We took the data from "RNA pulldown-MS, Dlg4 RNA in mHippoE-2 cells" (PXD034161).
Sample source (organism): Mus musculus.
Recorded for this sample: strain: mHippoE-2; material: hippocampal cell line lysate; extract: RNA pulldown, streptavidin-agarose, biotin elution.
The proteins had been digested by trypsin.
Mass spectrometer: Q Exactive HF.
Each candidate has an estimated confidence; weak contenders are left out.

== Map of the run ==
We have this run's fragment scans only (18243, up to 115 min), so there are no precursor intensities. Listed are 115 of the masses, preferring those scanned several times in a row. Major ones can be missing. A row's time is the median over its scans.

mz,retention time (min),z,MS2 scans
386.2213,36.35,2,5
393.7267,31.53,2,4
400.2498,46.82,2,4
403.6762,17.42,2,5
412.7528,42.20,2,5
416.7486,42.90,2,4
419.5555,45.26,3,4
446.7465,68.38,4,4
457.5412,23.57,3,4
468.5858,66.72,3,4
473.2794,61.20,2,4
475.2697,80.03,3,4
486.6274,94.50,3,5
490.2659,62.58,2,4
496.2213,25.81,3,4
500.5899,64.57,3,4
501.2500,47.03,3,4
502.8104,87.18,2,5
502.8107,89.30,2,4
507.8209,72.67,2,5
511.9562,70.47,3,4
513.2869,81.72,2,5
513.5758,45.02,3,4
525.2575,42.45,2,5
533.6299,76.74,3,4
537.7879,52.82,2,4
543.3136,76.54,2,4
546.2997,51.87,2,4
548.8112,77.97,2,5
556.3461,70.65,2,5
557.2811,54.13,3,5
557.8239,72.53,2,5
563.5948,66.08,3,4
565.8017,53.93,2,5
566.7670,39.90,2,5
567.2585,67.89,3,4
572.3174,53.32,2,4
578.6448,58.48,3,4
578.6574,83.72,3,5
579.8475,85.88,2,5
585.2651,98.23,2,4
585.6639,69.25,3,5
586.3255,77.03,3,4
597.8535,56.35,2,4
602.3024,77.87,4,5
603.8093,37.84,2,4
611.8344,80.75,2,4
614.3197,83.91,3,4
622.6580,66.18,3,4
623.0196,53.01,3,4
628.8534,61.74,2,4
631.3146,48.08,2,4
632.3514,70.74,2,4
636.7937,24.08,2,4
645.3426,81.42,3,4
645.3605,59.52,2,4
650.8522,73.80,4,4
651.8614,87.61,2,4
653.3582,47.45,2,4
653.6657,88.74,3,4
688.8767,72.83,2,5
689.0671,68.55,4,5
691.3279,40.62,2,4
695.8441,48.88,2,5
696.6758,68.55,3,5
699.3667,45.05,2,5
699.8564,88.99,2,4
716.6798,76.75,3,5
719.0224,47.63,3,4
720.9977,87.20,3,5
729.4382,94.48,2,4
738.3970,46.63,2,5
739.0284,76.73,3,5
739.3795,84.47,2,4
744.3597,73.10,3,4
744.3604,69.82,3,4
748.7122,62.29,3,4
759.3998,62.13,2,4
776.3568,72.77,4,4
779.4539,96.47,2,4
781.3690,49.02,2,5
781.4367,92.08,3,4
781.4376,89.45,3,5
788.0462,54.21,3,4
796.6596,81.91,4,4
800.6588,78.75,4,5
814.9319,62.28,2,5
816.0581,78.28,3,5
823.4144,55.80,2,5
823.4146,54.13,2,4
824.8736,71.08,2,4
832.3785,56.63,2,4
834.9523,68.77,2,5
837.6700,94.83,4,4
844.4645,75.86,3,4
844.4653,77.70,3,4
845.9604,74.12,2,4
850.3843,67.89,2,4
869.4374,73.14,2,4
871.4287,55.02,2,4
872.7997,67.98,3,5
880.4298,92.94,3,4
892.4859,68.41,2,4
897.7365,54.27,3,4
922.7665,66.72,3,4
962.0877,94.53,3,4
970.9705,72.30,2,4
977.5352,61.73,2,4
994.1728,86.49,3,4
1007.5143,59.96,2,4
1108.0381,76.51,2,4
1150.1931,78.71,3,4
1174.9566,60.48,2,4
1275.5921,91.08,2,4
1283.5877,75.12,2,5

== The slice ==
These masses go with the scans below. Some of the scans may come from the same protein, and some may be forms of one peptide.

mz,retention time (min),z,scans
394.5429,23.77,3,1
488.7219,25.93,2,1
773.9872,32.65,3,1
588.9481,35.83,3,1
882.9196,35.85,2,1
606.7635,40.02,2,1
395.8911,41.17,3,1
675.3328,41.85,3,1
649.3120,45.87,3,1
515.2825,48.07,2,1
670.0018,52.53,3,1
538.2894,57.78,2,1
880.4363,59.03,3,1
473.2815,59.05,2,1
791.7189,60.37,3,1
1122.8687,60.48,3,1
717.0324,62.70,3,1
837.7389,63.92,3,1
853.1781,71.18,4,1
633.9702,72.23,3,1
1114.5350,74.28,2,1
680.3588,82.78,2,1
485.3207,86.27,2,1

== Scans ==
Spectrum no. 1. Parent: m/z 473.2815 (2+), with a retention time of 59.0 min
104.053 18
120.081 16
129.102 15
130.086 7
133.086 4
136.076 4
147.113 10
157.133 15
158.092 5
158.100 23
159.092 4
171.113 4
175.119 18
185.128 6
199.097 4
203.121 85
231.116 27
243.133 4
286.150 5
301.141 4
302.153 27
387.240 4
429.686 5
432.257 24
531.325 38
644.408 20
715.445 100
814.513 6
Call: MVAIVGLSR
P(correct): 99%
Assigned peaks:
175.12 → y1
432.26 → y4
531.33 → y5
644.41 → y6
715.45 → y7
814.51 → y8
231.12 → b2
302.15 → b3
158.09 → y1-17
203.12 → a2
157.13 → AI-28 internal
171.11 → VA internal
185.13 → AI internal
104.05 → imm(M)

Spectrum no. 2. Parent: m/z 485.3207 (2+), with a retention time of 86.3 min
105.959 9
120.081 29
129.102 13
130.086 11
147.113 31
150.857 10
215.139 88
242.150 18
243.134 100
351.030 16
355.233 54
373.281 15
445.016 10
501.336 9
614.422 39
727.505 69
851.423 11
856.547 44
Call: LEILQLLK
P(correct): 50%
Alternative assignments: LEILQIIK, 50%
Assigned peaks, taking the likeliest candidate:
147.11 → y1
373.28 → y3
501.34 → y4
614.42 → y5
727.51 → y6
856.55 → y7
243.13 → b2
129.10 → y1-18
130.09 → y1-17
215.14 → a2
242.15 → LQ internal
355.23 → ILQ internal

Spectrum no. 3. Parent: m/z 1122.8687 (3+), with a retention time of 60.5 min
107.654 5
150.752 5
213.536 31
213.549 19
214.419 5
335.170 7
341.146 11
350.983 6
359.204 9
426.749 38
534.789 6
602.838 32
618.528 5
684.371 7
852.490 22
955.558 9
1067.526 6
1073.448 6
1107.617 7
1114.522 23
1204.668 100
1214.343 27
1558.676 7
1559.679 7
Call: TSSDSALHTSVM[Oxidation]NPNPQDTYPGPTPPSVLPSR
P(correct): 60%
Assigned peaks:
359.20 → y3
852.49 → y8
426.75 → y8^2
1107.62 → y11
1204.67 → y12
602.84 → y12^2
684.37 → y13^2
1067.53 → y20^2
1558.68 → b15
1073.45 → b20-17^2
341.15 → PQD internal
1559.68 → b15+i

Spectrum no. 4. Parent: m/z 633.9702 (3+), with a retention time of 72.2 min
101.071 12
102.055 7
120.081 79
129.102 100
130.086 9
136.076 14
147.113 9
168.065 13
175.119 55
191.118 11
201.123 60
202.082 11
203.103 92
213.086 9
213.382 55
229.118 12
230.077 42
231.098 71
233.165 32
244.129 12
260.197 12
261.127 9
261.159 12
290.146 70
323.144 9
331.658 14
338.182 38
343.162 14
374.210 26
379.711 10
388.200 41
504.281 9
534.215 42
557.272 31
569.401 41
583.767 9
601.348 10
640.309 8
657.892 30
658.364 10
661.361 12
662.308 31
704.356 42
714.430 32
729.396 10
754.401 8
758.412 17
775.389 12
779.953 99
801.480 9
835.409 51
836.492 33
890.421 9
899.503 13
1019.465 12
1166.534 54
Call: TEFDKLFEDLKEDDR
P(correct): 99%
Assigned peaks:
175.12 → y1
290.15 → y2
534.22 → y4
662.31 → y5
331.66 → y5^2
775.39 → y6
388.20 → y6^2
890.42 → y7
1019.47 → y8
1166.53 → y9
583.77 → y9^2
640.31 → y10^2
704.36 → y11^2
835.41 → y13^2
557.27 → y13^3
231.10 → b2
323.14 → y5-17^2
213.09 → b2-18
203.10 → a2
201.12 → DL-28 internal
229.12 → DL internal
233.17 → LF-28 internal
244.13 → DK internal
261.16 → LF internal
504.28 → FDKL internal
102.06 → imm(E)
120.08 → imm(F)

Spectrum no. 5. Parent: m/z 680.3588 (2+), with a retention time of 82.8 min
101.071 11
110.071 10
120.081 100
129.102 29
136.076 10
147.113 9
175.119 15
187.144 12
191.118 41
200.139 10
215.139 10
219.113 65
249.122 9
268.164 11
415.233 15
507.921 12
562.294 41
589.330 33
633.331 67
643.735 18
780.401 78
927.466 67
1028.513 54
Call: FALTFFASATQR
P(correct): 99%
Assigned peaks:
175.12 → y1
562.29 → y5
633.33 → y6
780.40 → y7
927.47 → y8
1028.51 → y9
219.11 → b2
415.23 → b4-18
191.12 → a2
187.14 → LT-28 internal
215.14 → LT internal
249.12 → TF internal
101.07 → imm(Q)
120.08 → imm(F)

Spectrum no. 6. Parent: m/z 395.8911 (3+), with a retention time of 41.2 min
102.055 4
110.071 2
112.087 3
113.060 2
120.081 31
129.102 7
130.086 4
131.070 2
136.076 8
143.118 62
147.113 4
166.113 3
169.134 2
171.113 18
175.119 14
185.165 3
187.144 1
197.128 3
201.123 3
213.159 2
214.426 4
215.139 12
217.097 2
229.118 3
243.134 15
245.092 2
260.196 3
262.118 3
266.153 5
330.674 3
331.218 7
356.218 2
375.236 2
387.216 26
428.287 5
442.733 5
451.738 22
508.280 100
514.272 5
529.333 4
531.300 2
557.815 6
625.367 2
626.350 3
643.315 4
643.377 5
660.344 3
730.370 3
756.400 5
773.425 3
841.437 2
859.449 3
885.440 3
Call: AVLELEAERR
P(correct): 99%
Assigned peaks:
175.12 → y1
331.22 → y2
166.11 → y2^2
531.30 → y4
266.15 → y4^2
660.34 → y5
330.67 → y5^2
773.43 → y6
387.22 → y6^2
451.74 → y7^2
508.28 → y8^2
557.82 → y9^2
171.11 → b2
514.27 → y4-17
643.32 → y5-17
756.40 → y6-17
885.44 → y7-17
442.73 → y7-18^2
143.12 → a2
185.17 → VL-28 internal
213.16 → VL internal
215.14 → LE-28 internal
243.13 → LE internal
356.22 → LEL internal
102.06 → imm(E)
112.09 → imm(R-17)

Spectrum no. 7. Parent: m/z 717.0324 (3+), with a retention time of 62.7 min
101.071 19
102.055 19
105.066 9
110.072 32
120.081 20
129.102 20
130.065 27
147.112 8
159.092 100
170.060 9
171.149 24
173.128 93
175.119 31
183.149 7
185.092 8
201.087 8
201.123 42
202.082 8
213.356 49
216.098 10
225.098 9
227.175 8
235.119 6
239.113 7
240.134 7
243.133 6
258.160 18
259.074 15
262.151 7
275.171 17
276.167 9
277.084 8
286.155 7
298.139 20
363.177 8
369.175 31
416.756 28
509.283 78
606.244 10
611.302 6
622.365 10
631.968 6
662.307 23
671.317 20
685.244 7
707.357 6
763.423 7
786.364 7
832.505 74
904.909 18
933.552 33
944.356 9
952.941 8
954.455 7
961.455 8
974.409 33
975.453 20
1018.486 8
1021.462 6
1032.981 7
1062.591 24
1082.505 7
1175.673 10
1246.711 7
Call: TVEM[Oxidation]EPAEAIETPLLPHQK
P(correct): 99%
Assigned peaks:
147.11 → y1
275.17 → y2
509.28 → y4
622.37 → y5
832.51 → y7
416.76 → y7^2
933.55 → y8
1062.59 → y9
1175.67 → y10
1246.71 → y11
201.12 → b2
606.24 → b5
974.41 → b9
129.10 → y1-18
763.42 → y14-18^2
173.13 → a2
201.09 → AE internal
227.18 → LL internal
235.12 → PH internal
243.13 → IE internal
259.07 → EM[Oxidation]-18 internal
277.08 → EM[Oxidation] internal
298.14 → EPA internal
363.18 → PHQ internal
369.18 → PAEA internal
611.30 → PAEAIE internal
101.07 → imm(Q)
102.06 → imm(E)
110.07 → imm(H)

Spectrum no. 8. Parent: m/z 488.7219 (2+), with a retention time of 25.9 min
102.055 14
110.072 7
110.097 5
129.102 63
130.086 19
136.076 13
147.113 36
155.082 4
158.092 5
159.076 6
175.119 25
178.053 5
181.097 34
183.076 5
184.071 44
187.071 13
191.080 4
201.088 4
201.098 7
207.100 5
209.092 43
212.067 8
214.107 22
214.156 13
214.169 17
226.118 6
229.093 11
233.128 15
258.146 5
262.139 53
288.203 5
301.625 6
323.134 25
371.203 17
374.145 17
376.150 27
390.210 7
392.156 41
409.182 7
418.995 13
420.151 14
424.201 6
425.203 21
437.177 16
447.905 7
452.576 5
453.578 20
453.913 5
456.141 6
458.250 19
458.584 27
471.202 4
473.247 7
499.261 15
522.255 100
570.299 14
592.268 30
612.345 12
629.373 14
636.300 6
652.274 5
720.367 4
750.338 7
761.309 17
Call: EPNNPYDK
P(correct): 99%
Assigned peaks:
147.11 → y1
262.14 → y2
425.20 → y3
522.26 → y4
636.30 → y5
750.34 → y6
424.20 → y7^2
129.10 → y1-18
130.09 → y1-17
209.09 → b2-18
323.13 → b3-18
437.18 → b4-18
102.06 → a1
376.15 → PYD internal
136.08 → imm(Y)

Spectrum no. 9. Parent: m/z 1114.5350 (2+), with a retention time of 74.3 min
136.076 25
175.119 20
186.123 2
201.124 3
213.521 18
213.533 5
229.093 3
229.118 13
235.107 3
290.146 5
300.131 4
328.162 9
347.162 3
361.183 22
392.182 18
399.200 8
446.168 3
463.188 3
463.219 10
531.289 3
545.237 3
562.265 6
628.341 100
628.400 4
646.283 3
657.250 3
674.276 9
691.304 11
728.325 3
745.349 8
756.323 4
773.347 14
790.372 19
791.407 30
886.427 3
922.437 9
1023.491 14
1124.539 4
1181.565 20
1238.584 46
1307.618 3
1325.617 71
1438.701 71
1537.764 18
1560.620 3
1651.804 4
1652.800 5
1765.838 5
Call: DLYANNVLSGGTTMYPGIADR
P(correct): 99%
Assigned peaks:
175.12 → y1
290.15 → y2
361.18 → y3
531.29 → y5
628.34 → y6
791.41 → y7
922.44 → y8
1023.49 → y9
1124.54 → y10
1181.57 → y11
1238.58 → y12
1325.62 → y13
1438.70 → y14
1537.76 → y15
1651.80 → y16
1765.84 → y17
229.12 → b2
392.18 → b3
463.22 → b4
691.30 → b6
790.37 → b7
674.28 → b6-17
773.35 → b7-17
886.43 → b8-17
201.12 → a2
229.09 → NN internal
235.11 → YA internal
300.13 → ANN internal
328.16 → NNV internal
399.20 → ANNV internal
136.08 → imm(Y)
1652.80 → y16+i

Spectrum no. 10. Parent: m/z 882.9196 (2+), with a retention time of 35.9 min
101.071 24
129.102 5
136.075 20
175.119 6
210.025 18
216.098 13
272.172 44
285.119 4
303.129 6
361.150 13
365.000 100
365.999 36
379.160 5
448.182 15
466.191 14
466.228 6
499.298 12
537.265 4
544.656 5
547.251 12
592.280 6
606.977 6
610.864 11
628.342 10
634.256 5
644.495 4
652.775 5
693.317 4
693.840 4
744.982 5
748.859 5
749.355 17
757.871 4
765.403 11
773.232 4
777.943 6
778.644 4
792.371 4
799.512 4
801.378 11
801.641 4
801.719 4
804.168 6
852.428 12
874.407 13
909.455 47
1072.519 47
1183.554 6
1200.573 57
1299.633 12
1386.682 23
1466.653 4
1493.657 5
Call: YSQSVQYGSHENIPR
P(correct): 99%
Assigned peaks:
175.12 → y1
272.17 → y2
499.30 → y4
628.34 → y5
765.40 → y6
852.43 → y7
909.46 → y8
1072.52 → y9
1200.57 → y10
1299.63 → y11
1386.68 → y12
693.84 → y12^2
757.87 → y13^2
801.38 → y14^2
379.16 → b3
466.19 → b4
693.32 → b6
1493.66 → b13
1183.55 → y10-17
592.28 → y10-17^2
748.86 → y13-18^2
749.36 → y13-17^2
792.37 → y14-18^2
361.15 → b3-18
448.18 → b4-18
547.25 → b5-18
874.41 → precursor-17^2
216.10 → SQ internal
285.12 → SQS-18 internal
303.13 → SQS internal
101.07 → imm(Q)
136.08 → imm(Y)

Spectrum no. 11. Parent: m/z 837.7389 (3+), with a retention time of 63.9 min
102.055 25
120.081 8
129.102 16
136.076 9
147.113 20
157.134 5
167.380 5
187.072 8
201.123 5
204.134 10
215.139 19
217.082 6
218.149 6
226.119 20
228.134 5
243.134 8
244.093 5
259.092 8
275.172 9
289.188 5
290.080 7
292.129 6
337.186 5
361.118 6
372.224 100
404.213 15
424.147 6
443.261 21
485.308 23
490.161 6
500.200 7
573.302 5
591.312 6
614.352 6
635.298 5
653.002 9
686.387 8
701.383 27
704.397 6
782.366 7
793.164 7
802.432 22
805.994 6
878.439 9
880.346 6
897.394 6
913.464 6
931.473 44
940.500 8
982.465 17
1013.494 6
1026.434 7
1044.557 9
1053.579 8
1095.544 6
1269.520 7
Call: ISVQYIESSDSEEIETSELPQK
P(correct): 99%
Assigned peaks:
147.11 → y1
275.17 → y2
372.22 → y3
485.31 → y4
614.35 → y5
701.38 → y6
802.43 → y7
931.47 → y8
1044.56 → y9
201.12 → b2
591.31 → b5
704.40 → b6
129.10 → y1-18
913.46 → y8-18
573.30 → b5-18
686.39 → b6-18
215.14 → IE-28 internal
217.08 → ES internal
226.12 → PQ internal
228.13 → VQ internal
243.13 → IE internal
259.09 → EE internal
292.13 → QY internal
102.06 → imm(E)
136.08 → imm(Y)

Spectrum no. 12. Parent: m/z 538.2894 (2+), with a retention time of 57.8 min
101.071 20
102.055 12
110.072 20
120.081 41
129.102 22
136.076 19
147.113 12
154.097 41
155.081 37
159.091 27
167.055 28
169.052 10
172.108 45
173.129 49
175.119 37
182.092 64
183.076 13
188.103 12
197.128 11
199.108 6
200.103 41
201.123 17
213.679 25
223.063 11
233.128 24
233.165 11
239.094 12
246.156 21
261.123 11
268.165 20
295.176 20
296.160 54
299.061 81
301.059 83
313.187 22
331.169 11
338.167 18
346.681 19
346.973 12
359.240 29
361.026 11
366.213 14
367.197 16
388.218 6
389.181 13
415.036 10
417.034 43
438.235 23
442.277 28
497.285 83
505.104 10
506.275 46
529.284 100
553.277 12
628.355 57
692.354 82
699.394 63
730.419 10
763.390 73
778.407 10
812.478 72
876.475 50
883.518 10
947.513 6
Call: QALAWM[Oxidation]IAR
P(correct): 99%
Assigned peaks:
175.12 → y1
246.16 → y2
359.24 → y3
506.28 → y4
692.35 → y5
346.68 → y5^2
763.39 → y6
876.48 → y7
947.51 → y8
200.10 → b2
313.19 → b3
442.28 → y4-64
628.36 → y5-64
338.17 → y5-17^2
699.39 → y6-64
812.48 → y7-64
883.52 → y8-64
182.09 → b2-18
183.08 → b2-17
295.18 → b3-18
296.16 → b3-17
366.21 → b4-18
367.20 → b4-17
553.28 → b5-17
101.07 → a1
172.11 → a2
529.28 → precursor-18^2
159.09 → imm(W)

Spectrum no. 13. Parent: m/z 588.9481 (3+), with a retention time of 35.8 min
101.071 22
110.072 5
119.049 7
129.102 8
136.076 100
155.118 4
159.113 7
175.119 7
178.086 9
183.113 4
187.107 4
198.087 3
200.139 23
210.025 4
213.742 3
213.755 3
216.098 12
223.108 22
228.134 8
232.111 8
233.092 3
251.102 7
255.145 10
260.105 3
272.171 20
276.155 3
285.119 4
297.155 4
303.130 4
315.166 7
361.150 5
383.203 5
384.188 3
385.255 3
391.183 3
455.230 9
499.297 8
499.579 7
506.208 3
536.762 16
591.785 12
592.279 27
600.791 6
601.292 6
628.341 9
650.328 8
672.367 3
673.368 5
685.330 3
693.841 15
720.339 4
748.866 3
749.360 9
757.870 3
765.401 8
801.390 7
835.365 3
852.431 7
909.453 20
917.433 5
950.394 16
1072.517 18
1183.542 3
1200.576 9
Same neutral mass as scan 10, in a different charge state and at about the same time. Shared peaks include scan 10's y6, y7, y8, y9, y10, y12^2, y13^2 and y14^2.
Call: YSQSVQYGSHENIPR
P(correct): 99%
Assigned peaks:
175.12 → y1
272.17 → y2
385.26 → y3
499.30 → y4
628.34 → y5
765.40 → y6
383.20 → y6^2
852.43 → y7
909.45 → y8
455.23 → y8^2
1072.52 → y9
536.76 → y9^2
1200.58 → y10
600.79 → y10^2
650.33 → y11^2
693.84 → y12^2
757.87 → y13^2
801.39 → y14^2
251.10 → b2
255.15 → y2-17
1183.54 → y10-17
591.79 → y10-18^2
592.28 → y10-17^2
685.33 → y12-17^2
748.87 → y13-18^2
749.36 → y13-17^2
233.09 → b2-18
361.15 → b3-18
223.11 → a2
159.11 → SV-28 internal
187.11 → SV internal
198.09 → SQ-18 internal
200.14 → VQ-28 internal
216.10 → SQ internal
228.13 → VQ internal
285.12 → SQS-18 internal
297.16 → QSV-18 internal
303.13 → SQS internal
315.17 → QSV internal
101.07 → imm(Q)
110.07 → imm(H)
136.08 → imm(Y)
601.29 → y10^2+i

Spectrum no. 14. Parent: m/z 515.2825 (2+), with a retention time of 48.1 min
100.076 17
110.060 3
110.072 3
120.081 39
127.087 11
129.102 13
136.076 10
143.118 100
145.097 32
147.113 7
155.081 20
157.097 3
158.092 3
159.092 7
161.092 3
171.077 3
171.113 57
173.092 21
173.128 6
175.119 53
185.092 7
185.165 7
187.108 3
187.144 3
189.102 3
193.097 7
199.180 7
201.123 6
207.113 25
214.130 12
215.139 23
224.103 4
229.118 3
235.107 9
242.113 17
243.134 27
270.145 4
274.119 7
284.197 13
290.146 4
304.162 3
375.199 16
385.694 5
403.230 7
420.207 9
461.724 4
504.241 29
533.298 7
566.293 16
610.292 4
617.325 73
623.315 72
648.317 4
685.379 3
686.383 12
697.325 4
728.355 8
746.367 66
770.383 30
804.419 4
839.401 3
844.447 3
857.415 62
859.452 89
Against scan 6, this peptide measures about 156.10 Da lighter. The peaks in common include scan 6's b2 and y1. Shifted by that mass: that scan's y4 to 375.20 (y3 here), y5 to 504.24 (y4 here), y6 to 617.33 (y5 here).
Call: AVLELEAER
P(correct): 99%
Assigned peaks:
175.12 → y1
304.16 → y2
375.20 → y3
504.24 → y4
617.33 → y5
746.37 → y6
859.45 → y7
171.11 → b2
284.20 → b3
158.09 → y1-17
728.36 → y6-18
143.12 → a2
215.14 → LE-28 internal
243.13 → LE internal

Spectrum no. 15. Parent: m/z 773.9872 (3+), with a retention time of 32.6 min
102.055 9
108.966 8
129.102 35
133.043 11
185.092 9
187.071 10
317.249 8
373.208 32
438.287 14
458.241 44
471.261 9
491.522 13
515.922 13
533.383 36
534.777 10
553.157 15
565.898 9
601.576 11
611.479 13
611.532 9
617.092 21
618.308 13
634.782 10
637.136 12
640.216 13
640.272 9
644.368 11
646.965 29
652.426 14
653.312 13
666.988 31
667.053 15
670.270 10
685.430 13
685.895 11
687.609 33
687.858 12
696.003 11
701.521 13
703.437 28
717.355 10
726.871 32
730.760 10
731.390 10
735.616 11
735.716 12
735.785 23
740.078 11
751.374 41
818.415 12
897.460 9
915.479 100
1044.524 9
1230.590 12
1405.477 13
Call: EDGHSESSTC[Carbamidomethyl]GEEPSISGTPEK
P(correct): 90%
Assigned peaks:
373.21 → y3
618.31 → y6
731.39 → y7
818.42 → y8
915.48 → y9
458.24 → y9^2
1044.52 → y10
1230.59 → y12
1405.48 → b13
129.10 → y1-18
897.46 → y9-18
102.06 → a1
133.04 → imm(C(cam))

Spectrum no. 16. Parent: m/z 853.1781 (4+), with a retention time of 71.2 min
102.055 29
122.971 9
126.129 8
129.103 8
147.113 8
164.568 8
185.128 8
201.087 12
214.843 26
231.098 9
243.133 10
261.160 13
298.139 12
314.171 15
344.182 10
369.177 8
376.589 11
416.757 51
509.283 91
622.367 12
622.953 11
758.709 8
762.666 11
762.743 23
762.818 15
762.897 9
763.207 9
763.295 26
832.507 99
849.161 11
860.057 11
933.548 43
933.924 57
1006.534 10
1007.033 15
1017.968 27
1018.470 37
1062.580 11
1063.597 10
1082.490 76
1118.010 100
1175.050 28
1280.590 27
Relative to scan 7, the neutral mass is about 1260.61 Da heavier. Recurring here: scan 7's y1, y4, y5, y7, y7^2 and y8.
Call: LFEDLKEDDRTVEM[Oxidation]EPAEAIETPLLPHQK
P(correct): 90%
Assigned peaks:
147.11 → y1
509.28 → y4
622.37 → y5
832.51 → y7
416.76 → y7^2
933.55 → y8
261.16 → b2
933.92 → b15^2
622.95 → b15^3
1017.97 → b17^2
1082.49 → b18^2
1118.01 → b19^2
860.06 → b22^3
129.10 → y1-18
1280.59 → b22-18^2
185.13 → AI internal
201.09 → AE internal
231.10 → ET internal
243.13 → IE internal
298.14 → EPA internal
314.17 → EAI internal
344.18 → IET internal
369.18 → PAEA internal
102.06 → imm(E)
1018.47 → b17^2+i

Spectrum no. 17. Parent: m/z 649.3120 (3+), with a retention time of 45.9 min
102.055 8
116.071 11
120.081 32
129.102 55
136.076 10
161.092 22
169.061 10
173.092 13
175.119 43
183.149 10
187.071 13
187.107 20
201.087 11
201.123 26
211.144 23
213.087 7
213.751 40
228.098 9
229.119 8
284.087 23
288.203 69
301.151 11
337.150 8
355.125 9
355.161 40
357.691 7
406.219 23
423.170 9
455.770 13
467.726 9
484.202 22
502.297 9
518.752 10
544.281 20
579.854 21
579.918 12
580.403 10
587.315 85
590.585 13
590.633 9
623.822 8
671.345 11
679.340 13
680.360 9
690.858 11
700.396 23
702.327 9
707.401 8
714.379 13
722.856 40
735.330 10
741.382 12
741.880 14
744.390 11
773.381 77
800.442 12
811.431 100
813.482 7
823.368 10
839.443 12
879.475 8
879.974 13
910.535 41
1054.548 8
Call: EGDVTSGM[Oxidation]VKDPPDVLDR
P(correct): 98%
Assigned peaks:
175.12 → y1
502.30 → y4
714.38 → y6
357.69 → y6^2
811.43 → y7
406.22 → y7^2
1054.55 → y9
679.34 → y12^2
722.86 → y13^2
773.38 → y14^2
187.07 → b2
690.86 → y13-64^2
741.38 → y14-64^2
169.06 → b2-18
284.09 → b3-18
484.20 → b5-18
102.06 → a1
741.88 → y14-64^2+i

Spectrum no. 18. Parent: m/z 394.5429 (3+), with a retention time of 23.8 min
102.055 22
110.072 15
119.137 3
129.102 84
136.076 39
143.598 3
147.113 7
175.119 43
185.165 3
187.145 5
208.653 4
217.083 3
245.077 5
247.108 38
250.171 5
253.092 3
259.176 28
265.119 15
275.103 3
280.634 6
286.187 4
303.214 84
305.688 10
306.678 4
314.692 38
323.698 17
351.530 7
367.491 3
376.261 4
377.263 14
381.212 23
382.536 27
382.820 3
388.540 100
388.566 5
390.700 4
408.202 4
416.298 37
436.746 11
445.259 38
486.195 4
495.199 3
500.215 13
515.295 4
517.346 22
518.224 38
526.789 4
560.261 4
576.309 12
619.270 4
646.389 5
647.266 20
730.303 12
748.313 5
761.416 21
Call: EYKDETIKR
P(correct): 99%
Assigned peaks:
175.12 → y1
303.21 → y2
416.30 → y3
208.65 → y3^2
517.35 → y4
259.18 → y4^2
646.39 → y5
323.70 → y5^2
761.42 → y6
381.21 → y6^2
445.26 → y7^2
526.79 → y8^2
351.53 → y8^3
286.19 → y2-17
143.60 → y2-17^2
250.17 → y4-18^2
314.69 → y5-18^2
436.75 → y7-17^2
275.10 → b2-18
518.22 → b4-18
647.27 → b5-18
748.31 → b6-18
102.06 → a1
265.12 → a2
388.54 → precursor-18^3
217.08 → DE-28 internal
245.08 → DE internal
136.08 → imm(Y)

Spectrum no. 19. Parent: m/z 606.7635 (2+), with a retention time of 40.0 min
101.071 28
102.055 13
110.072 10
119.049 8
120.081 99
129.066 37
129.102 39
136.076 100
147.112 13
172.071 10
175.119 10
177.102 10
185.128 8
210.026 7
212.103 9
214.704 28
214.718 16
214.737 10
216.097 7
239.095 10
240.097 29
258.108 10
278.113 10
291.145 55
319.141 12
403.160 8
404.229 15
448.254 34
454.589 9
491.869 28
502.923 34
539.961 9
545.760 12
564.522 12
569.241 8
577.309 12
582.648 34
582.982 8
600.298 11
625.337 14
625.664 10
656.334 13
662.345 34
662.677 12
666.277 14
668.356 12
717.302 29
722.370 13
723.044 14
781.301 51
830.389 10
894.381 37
Call: GGGFLDGEM[Oxidation]DAK
P(correct): 90%
Assigned peaks:
147.11 → y1
666.28 → y6
781.30 → y7
894.38 → y8
172.07 → b3
319.14 → b4
129.10 → y1-18
717.30 → y7-64
830.39 → y8-64
569.24 → y11-18^2
291.15 → a4
102.06 → imm(E)
120.08 → imm(F)

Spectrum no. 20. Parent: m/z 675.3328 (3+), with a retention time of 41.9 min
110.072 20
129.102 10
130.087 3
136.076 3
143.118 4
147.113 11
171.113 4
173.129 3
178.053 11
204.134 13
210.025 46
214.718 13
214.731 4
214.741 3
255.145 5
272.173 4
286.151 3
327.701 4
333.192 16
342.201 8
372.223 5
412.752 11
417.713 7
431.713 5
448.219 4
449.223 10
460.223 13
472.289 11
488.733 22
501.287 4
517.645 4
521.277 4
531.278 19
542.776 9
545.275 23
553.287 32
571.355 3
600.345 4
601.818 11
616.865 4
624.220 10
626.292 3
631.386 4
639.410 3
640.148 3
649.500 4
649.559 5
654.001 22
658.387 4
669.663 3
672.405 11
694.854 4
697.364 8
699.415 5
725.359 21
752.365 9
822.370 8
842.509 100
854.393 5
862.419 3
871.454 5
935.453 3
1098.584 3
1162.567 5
Call: ERPENVHGGILADDM[Oxidation]GLGK
P(correct): 99%
Assigned peaks:
147.11 → y1
204.13 → y2
521.28 → y5
822.37 → y8
935.45 → y9
553.29 → y11^2
286.15 → b2
626.29 → b5
725.36 → b6
862.42 → b7
431.71 → b7^2
460.22 → b8^2
488.73 → b9^2
545.28 → b10^2
601.82 → b11^2
694.85 → b13^2
752.37 → b14^2
854.39 → b16^2
129.10 → y1-18
130.09 → y1-17
871.45 → y9-64
1098.58 → y12-64
697.36 → a6
654.00 → precursor-64^3
669.66 → precursor-17^3
110.07 → imm(H)

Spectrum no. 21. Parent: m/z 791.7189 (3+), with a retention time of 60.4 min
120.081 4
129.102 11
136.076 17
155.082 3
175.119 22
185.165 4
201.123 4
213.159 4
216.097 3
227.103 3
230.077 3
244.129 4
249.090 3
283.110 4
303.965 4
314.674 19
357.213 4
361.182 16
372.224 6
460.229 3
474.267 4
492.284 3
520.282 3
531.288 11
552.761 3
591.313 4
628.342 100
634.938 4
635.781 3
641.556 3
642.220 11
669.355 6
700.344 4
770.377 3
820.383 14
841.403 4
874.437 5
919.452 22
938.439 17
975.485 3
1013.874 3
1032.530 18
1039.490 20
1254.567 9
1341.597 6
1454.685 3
Against scan 9, this peptide measures about 145.08 Da heavier. Recurring here: scan 9's y1, y3, y5 and y6.
Call: KDLYANN[Deamidated]VLSGGTTM[Oxidation]YPGIADR
P(correct): 55%
Alternative assignments: KDLYAN[Deamidated]NVLSGGTTM[Oxidation]YPGIADR, 40%
Assigned peaks, taking the likeliest candidate:
175.12 → y1
361.18 → y3
474.27 → y4
531.29 → y5
628.34 → y6
314.67 → y6^2
938.44 → y8
1039.49 → y9
1254.57 → y12
1341.60 → y13
1454.69 → y14
244.13 → b2
357.21 → b3
520.28 → b4
591.31 → b5
820.38 → b7
919.45 → b8
460.23 → b8^2
1032.53 → b9
874.44 → y8-64
975.49 → y9-64
227.10 → b2-17
492.28 → a4
155.08 → PG internal
185.17 → VL-28 internal
201.12 → LS internal
213.16 → VL internal
216.10 → GGT internal
230.08 → NN[Deamidated] internal
249.09 → TM[Oxidation] internal
136.08 → imm(Y)

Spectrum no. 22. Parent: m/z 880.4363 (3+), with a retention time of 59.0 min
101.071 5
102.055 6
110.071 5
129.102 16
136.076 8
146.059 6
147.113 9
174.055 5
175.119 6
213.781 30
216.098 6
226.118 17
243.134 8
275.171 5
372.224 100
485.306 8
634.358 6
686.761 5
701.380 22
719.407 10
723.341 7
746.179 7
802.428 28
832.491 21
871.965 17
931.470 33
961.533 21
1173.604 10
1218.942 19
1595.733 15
Compared with scan 11, this peptide measures about 128.09 Da heavier. Recurring here: that scan's y1, y2, y3, y4, y6, y7 and y8. Moved by the same mass: scan 11's b5 to 719.41 (b6 here), b6 to 832.49 (b7 here).
Call: KISVQYIESSDSEEIETSELPQK
P(correct): 99%
Assigned peaks:
147.11 → y1
275.17 → y2
372.22 → y3
485.31 → y4
701.38 → y6
802.43 → y7
931.47 → y8
1173.60 → y10
719.41 → b6
832.49 → b7
961.53 → b8
1595.73 → b14
129.10 → y1-18
226.12 → PQ internal
243.13 → IE internal
101.07 → imm(Q)
102.06 → imm(E)
136.08 → imm(Y)

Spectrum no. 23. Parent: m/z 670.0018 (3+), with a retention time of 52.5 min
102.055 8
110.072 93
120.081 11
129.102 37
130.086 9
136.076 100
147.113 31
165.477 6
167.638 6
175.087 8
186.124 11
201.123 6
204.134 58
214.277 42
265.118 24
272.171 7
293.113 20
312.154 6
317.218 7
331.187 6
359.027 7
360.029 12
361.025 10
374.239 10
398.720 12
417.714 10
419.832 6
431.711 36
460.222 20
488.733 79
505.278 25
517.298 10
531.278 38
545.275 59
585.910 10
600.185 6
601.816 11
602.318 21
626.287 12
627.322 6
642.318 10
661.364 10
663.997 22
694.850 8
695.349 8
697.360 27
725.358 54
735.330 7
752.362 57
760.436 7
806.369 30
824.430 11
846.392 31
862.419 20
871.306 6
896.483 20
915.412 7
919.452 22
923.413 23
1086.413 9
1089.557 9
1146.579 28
Compared with scan 20, the neutral mass is about 15.99 Da lighter. Shared peaks include that scan's b8^2, b9^2, b10^2, b11^2, b13^2, b14^2, y1 and y2. Moved by the same mass, divided by the ion's charge: that scan's b16^2 to 846.39, y5 to 505.28, y8 to 806.37.
Call: ERPENVHGGILADDMGLGK
P(correct): 99%
Assigned peaks:
147.11 → y1
204.13 → y2
317.22 → y3
374.24 → y4
505.28 → y5
735.33 → y7
806.37 → y8
1146.58 → y12
642.32 → y13^2
626.29 → b5
725.36 → b6
862.42 → b7
431.71 → b7^2
460.22 → b8^2
488.73 → b9^2
545.28 → b10^2
601.82 → b11^2
694.85 → b13^2
752.36 → b14^2
846.39 → b16^2
129.10 → y1-18
130.09 → y1-17
186.12 → y2-18
102.06 → a1
697.36 → a6
664.00 → precursor-18^3
110.07 → imm(H)
695.35 → b13^2+i

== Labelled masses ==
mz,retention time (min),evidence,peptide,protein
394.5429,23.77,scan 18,EYKDETIKR,Hltf
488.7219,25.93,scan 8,EPNNPYDK,Hltf
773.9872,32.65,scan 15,EDGHSESSTC[Carbamidomethyl]GEEPSISGTPEK,Hltf
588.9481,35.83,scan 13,YSQSVQYGSHENIPR,Hltf
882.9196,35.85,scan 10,YSQSVQYGSHENIPR,Hltf
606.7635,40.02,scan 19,GGGFLDGEM[Oxidation]DAK,Crtc2
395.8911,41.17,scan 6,AVLELEAERR,Hltf
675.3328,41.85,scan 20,ERPENVHGGILADDM[Oxidation]GLGK,Hltf
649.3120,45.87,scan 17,EGDVTSGM[Oxidation]VKDPPDVLDR,Zfr
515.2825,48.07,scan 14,AVLELEAER,Hltf
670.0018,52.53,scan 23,ERPENVHGGILADDMGLGK,Hltf
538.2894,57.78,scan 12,QALAWM[Oxidation]IAR,Hltf
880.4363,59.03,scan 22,KISVQYIESSDSEEIETSELPQK,Hltf
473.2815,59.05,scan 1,MVAIVGLSR,Rims2
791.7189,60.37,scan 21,KDLYANN[Deamidated]VLSGGTTM[Oxidation]YPGIADR (site uncertain),Actc1 (or a close relative)
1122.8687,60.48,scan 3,TSSDSALHTSVM[Oxidation]NPNPQDTYPGPTPPSVLPSR (uncertain),"Crtc2, if the peptide is right"
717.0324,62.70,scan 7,TVEM[Oxidation]EPAEAIETPLLPHQK,Hltf
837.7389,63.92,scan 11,ISVQYIESSDSEEIETSELPQK,Hltf
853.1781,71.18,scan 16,LFEDLKEDDRTVEM[Oxidation]EPAEAIETPLLPHQK,Hltf
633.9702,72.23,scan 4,TEFDKLFEDLKEDDR,Hltf
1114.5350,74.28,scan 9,DLYANNVLSGGTTMYPGIADR,Actc1 (or a close relative)
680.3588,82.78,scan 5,FALTFFASATQR,Hltf
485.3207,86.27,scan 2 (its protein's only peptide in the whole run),LEILQLLK (I or L uncertain),Srp68 (or a close relative) (rests on one peptide)

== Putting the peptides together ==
- Scans 4, 5, 6, 7, 8, 10, 11, 12, 13, 14, 15, 16, 18, 20, 22 and 23: 14 peptides of Helicase-like transcription factor (Hltf, Q6PCN7). These scans cover residues 13-27, 88-95, 212-254, 282-300, 331-339, 348-369, 386-408, 436-447 and 566-575 of its 1003 residues.
- Scans 9 and 21: 2 peptides of Actin, alpha cardiac muscle 1 (Actc1, P68033). These scans cover residues 293-314 of its 377 residues. Each could also come from a close relative.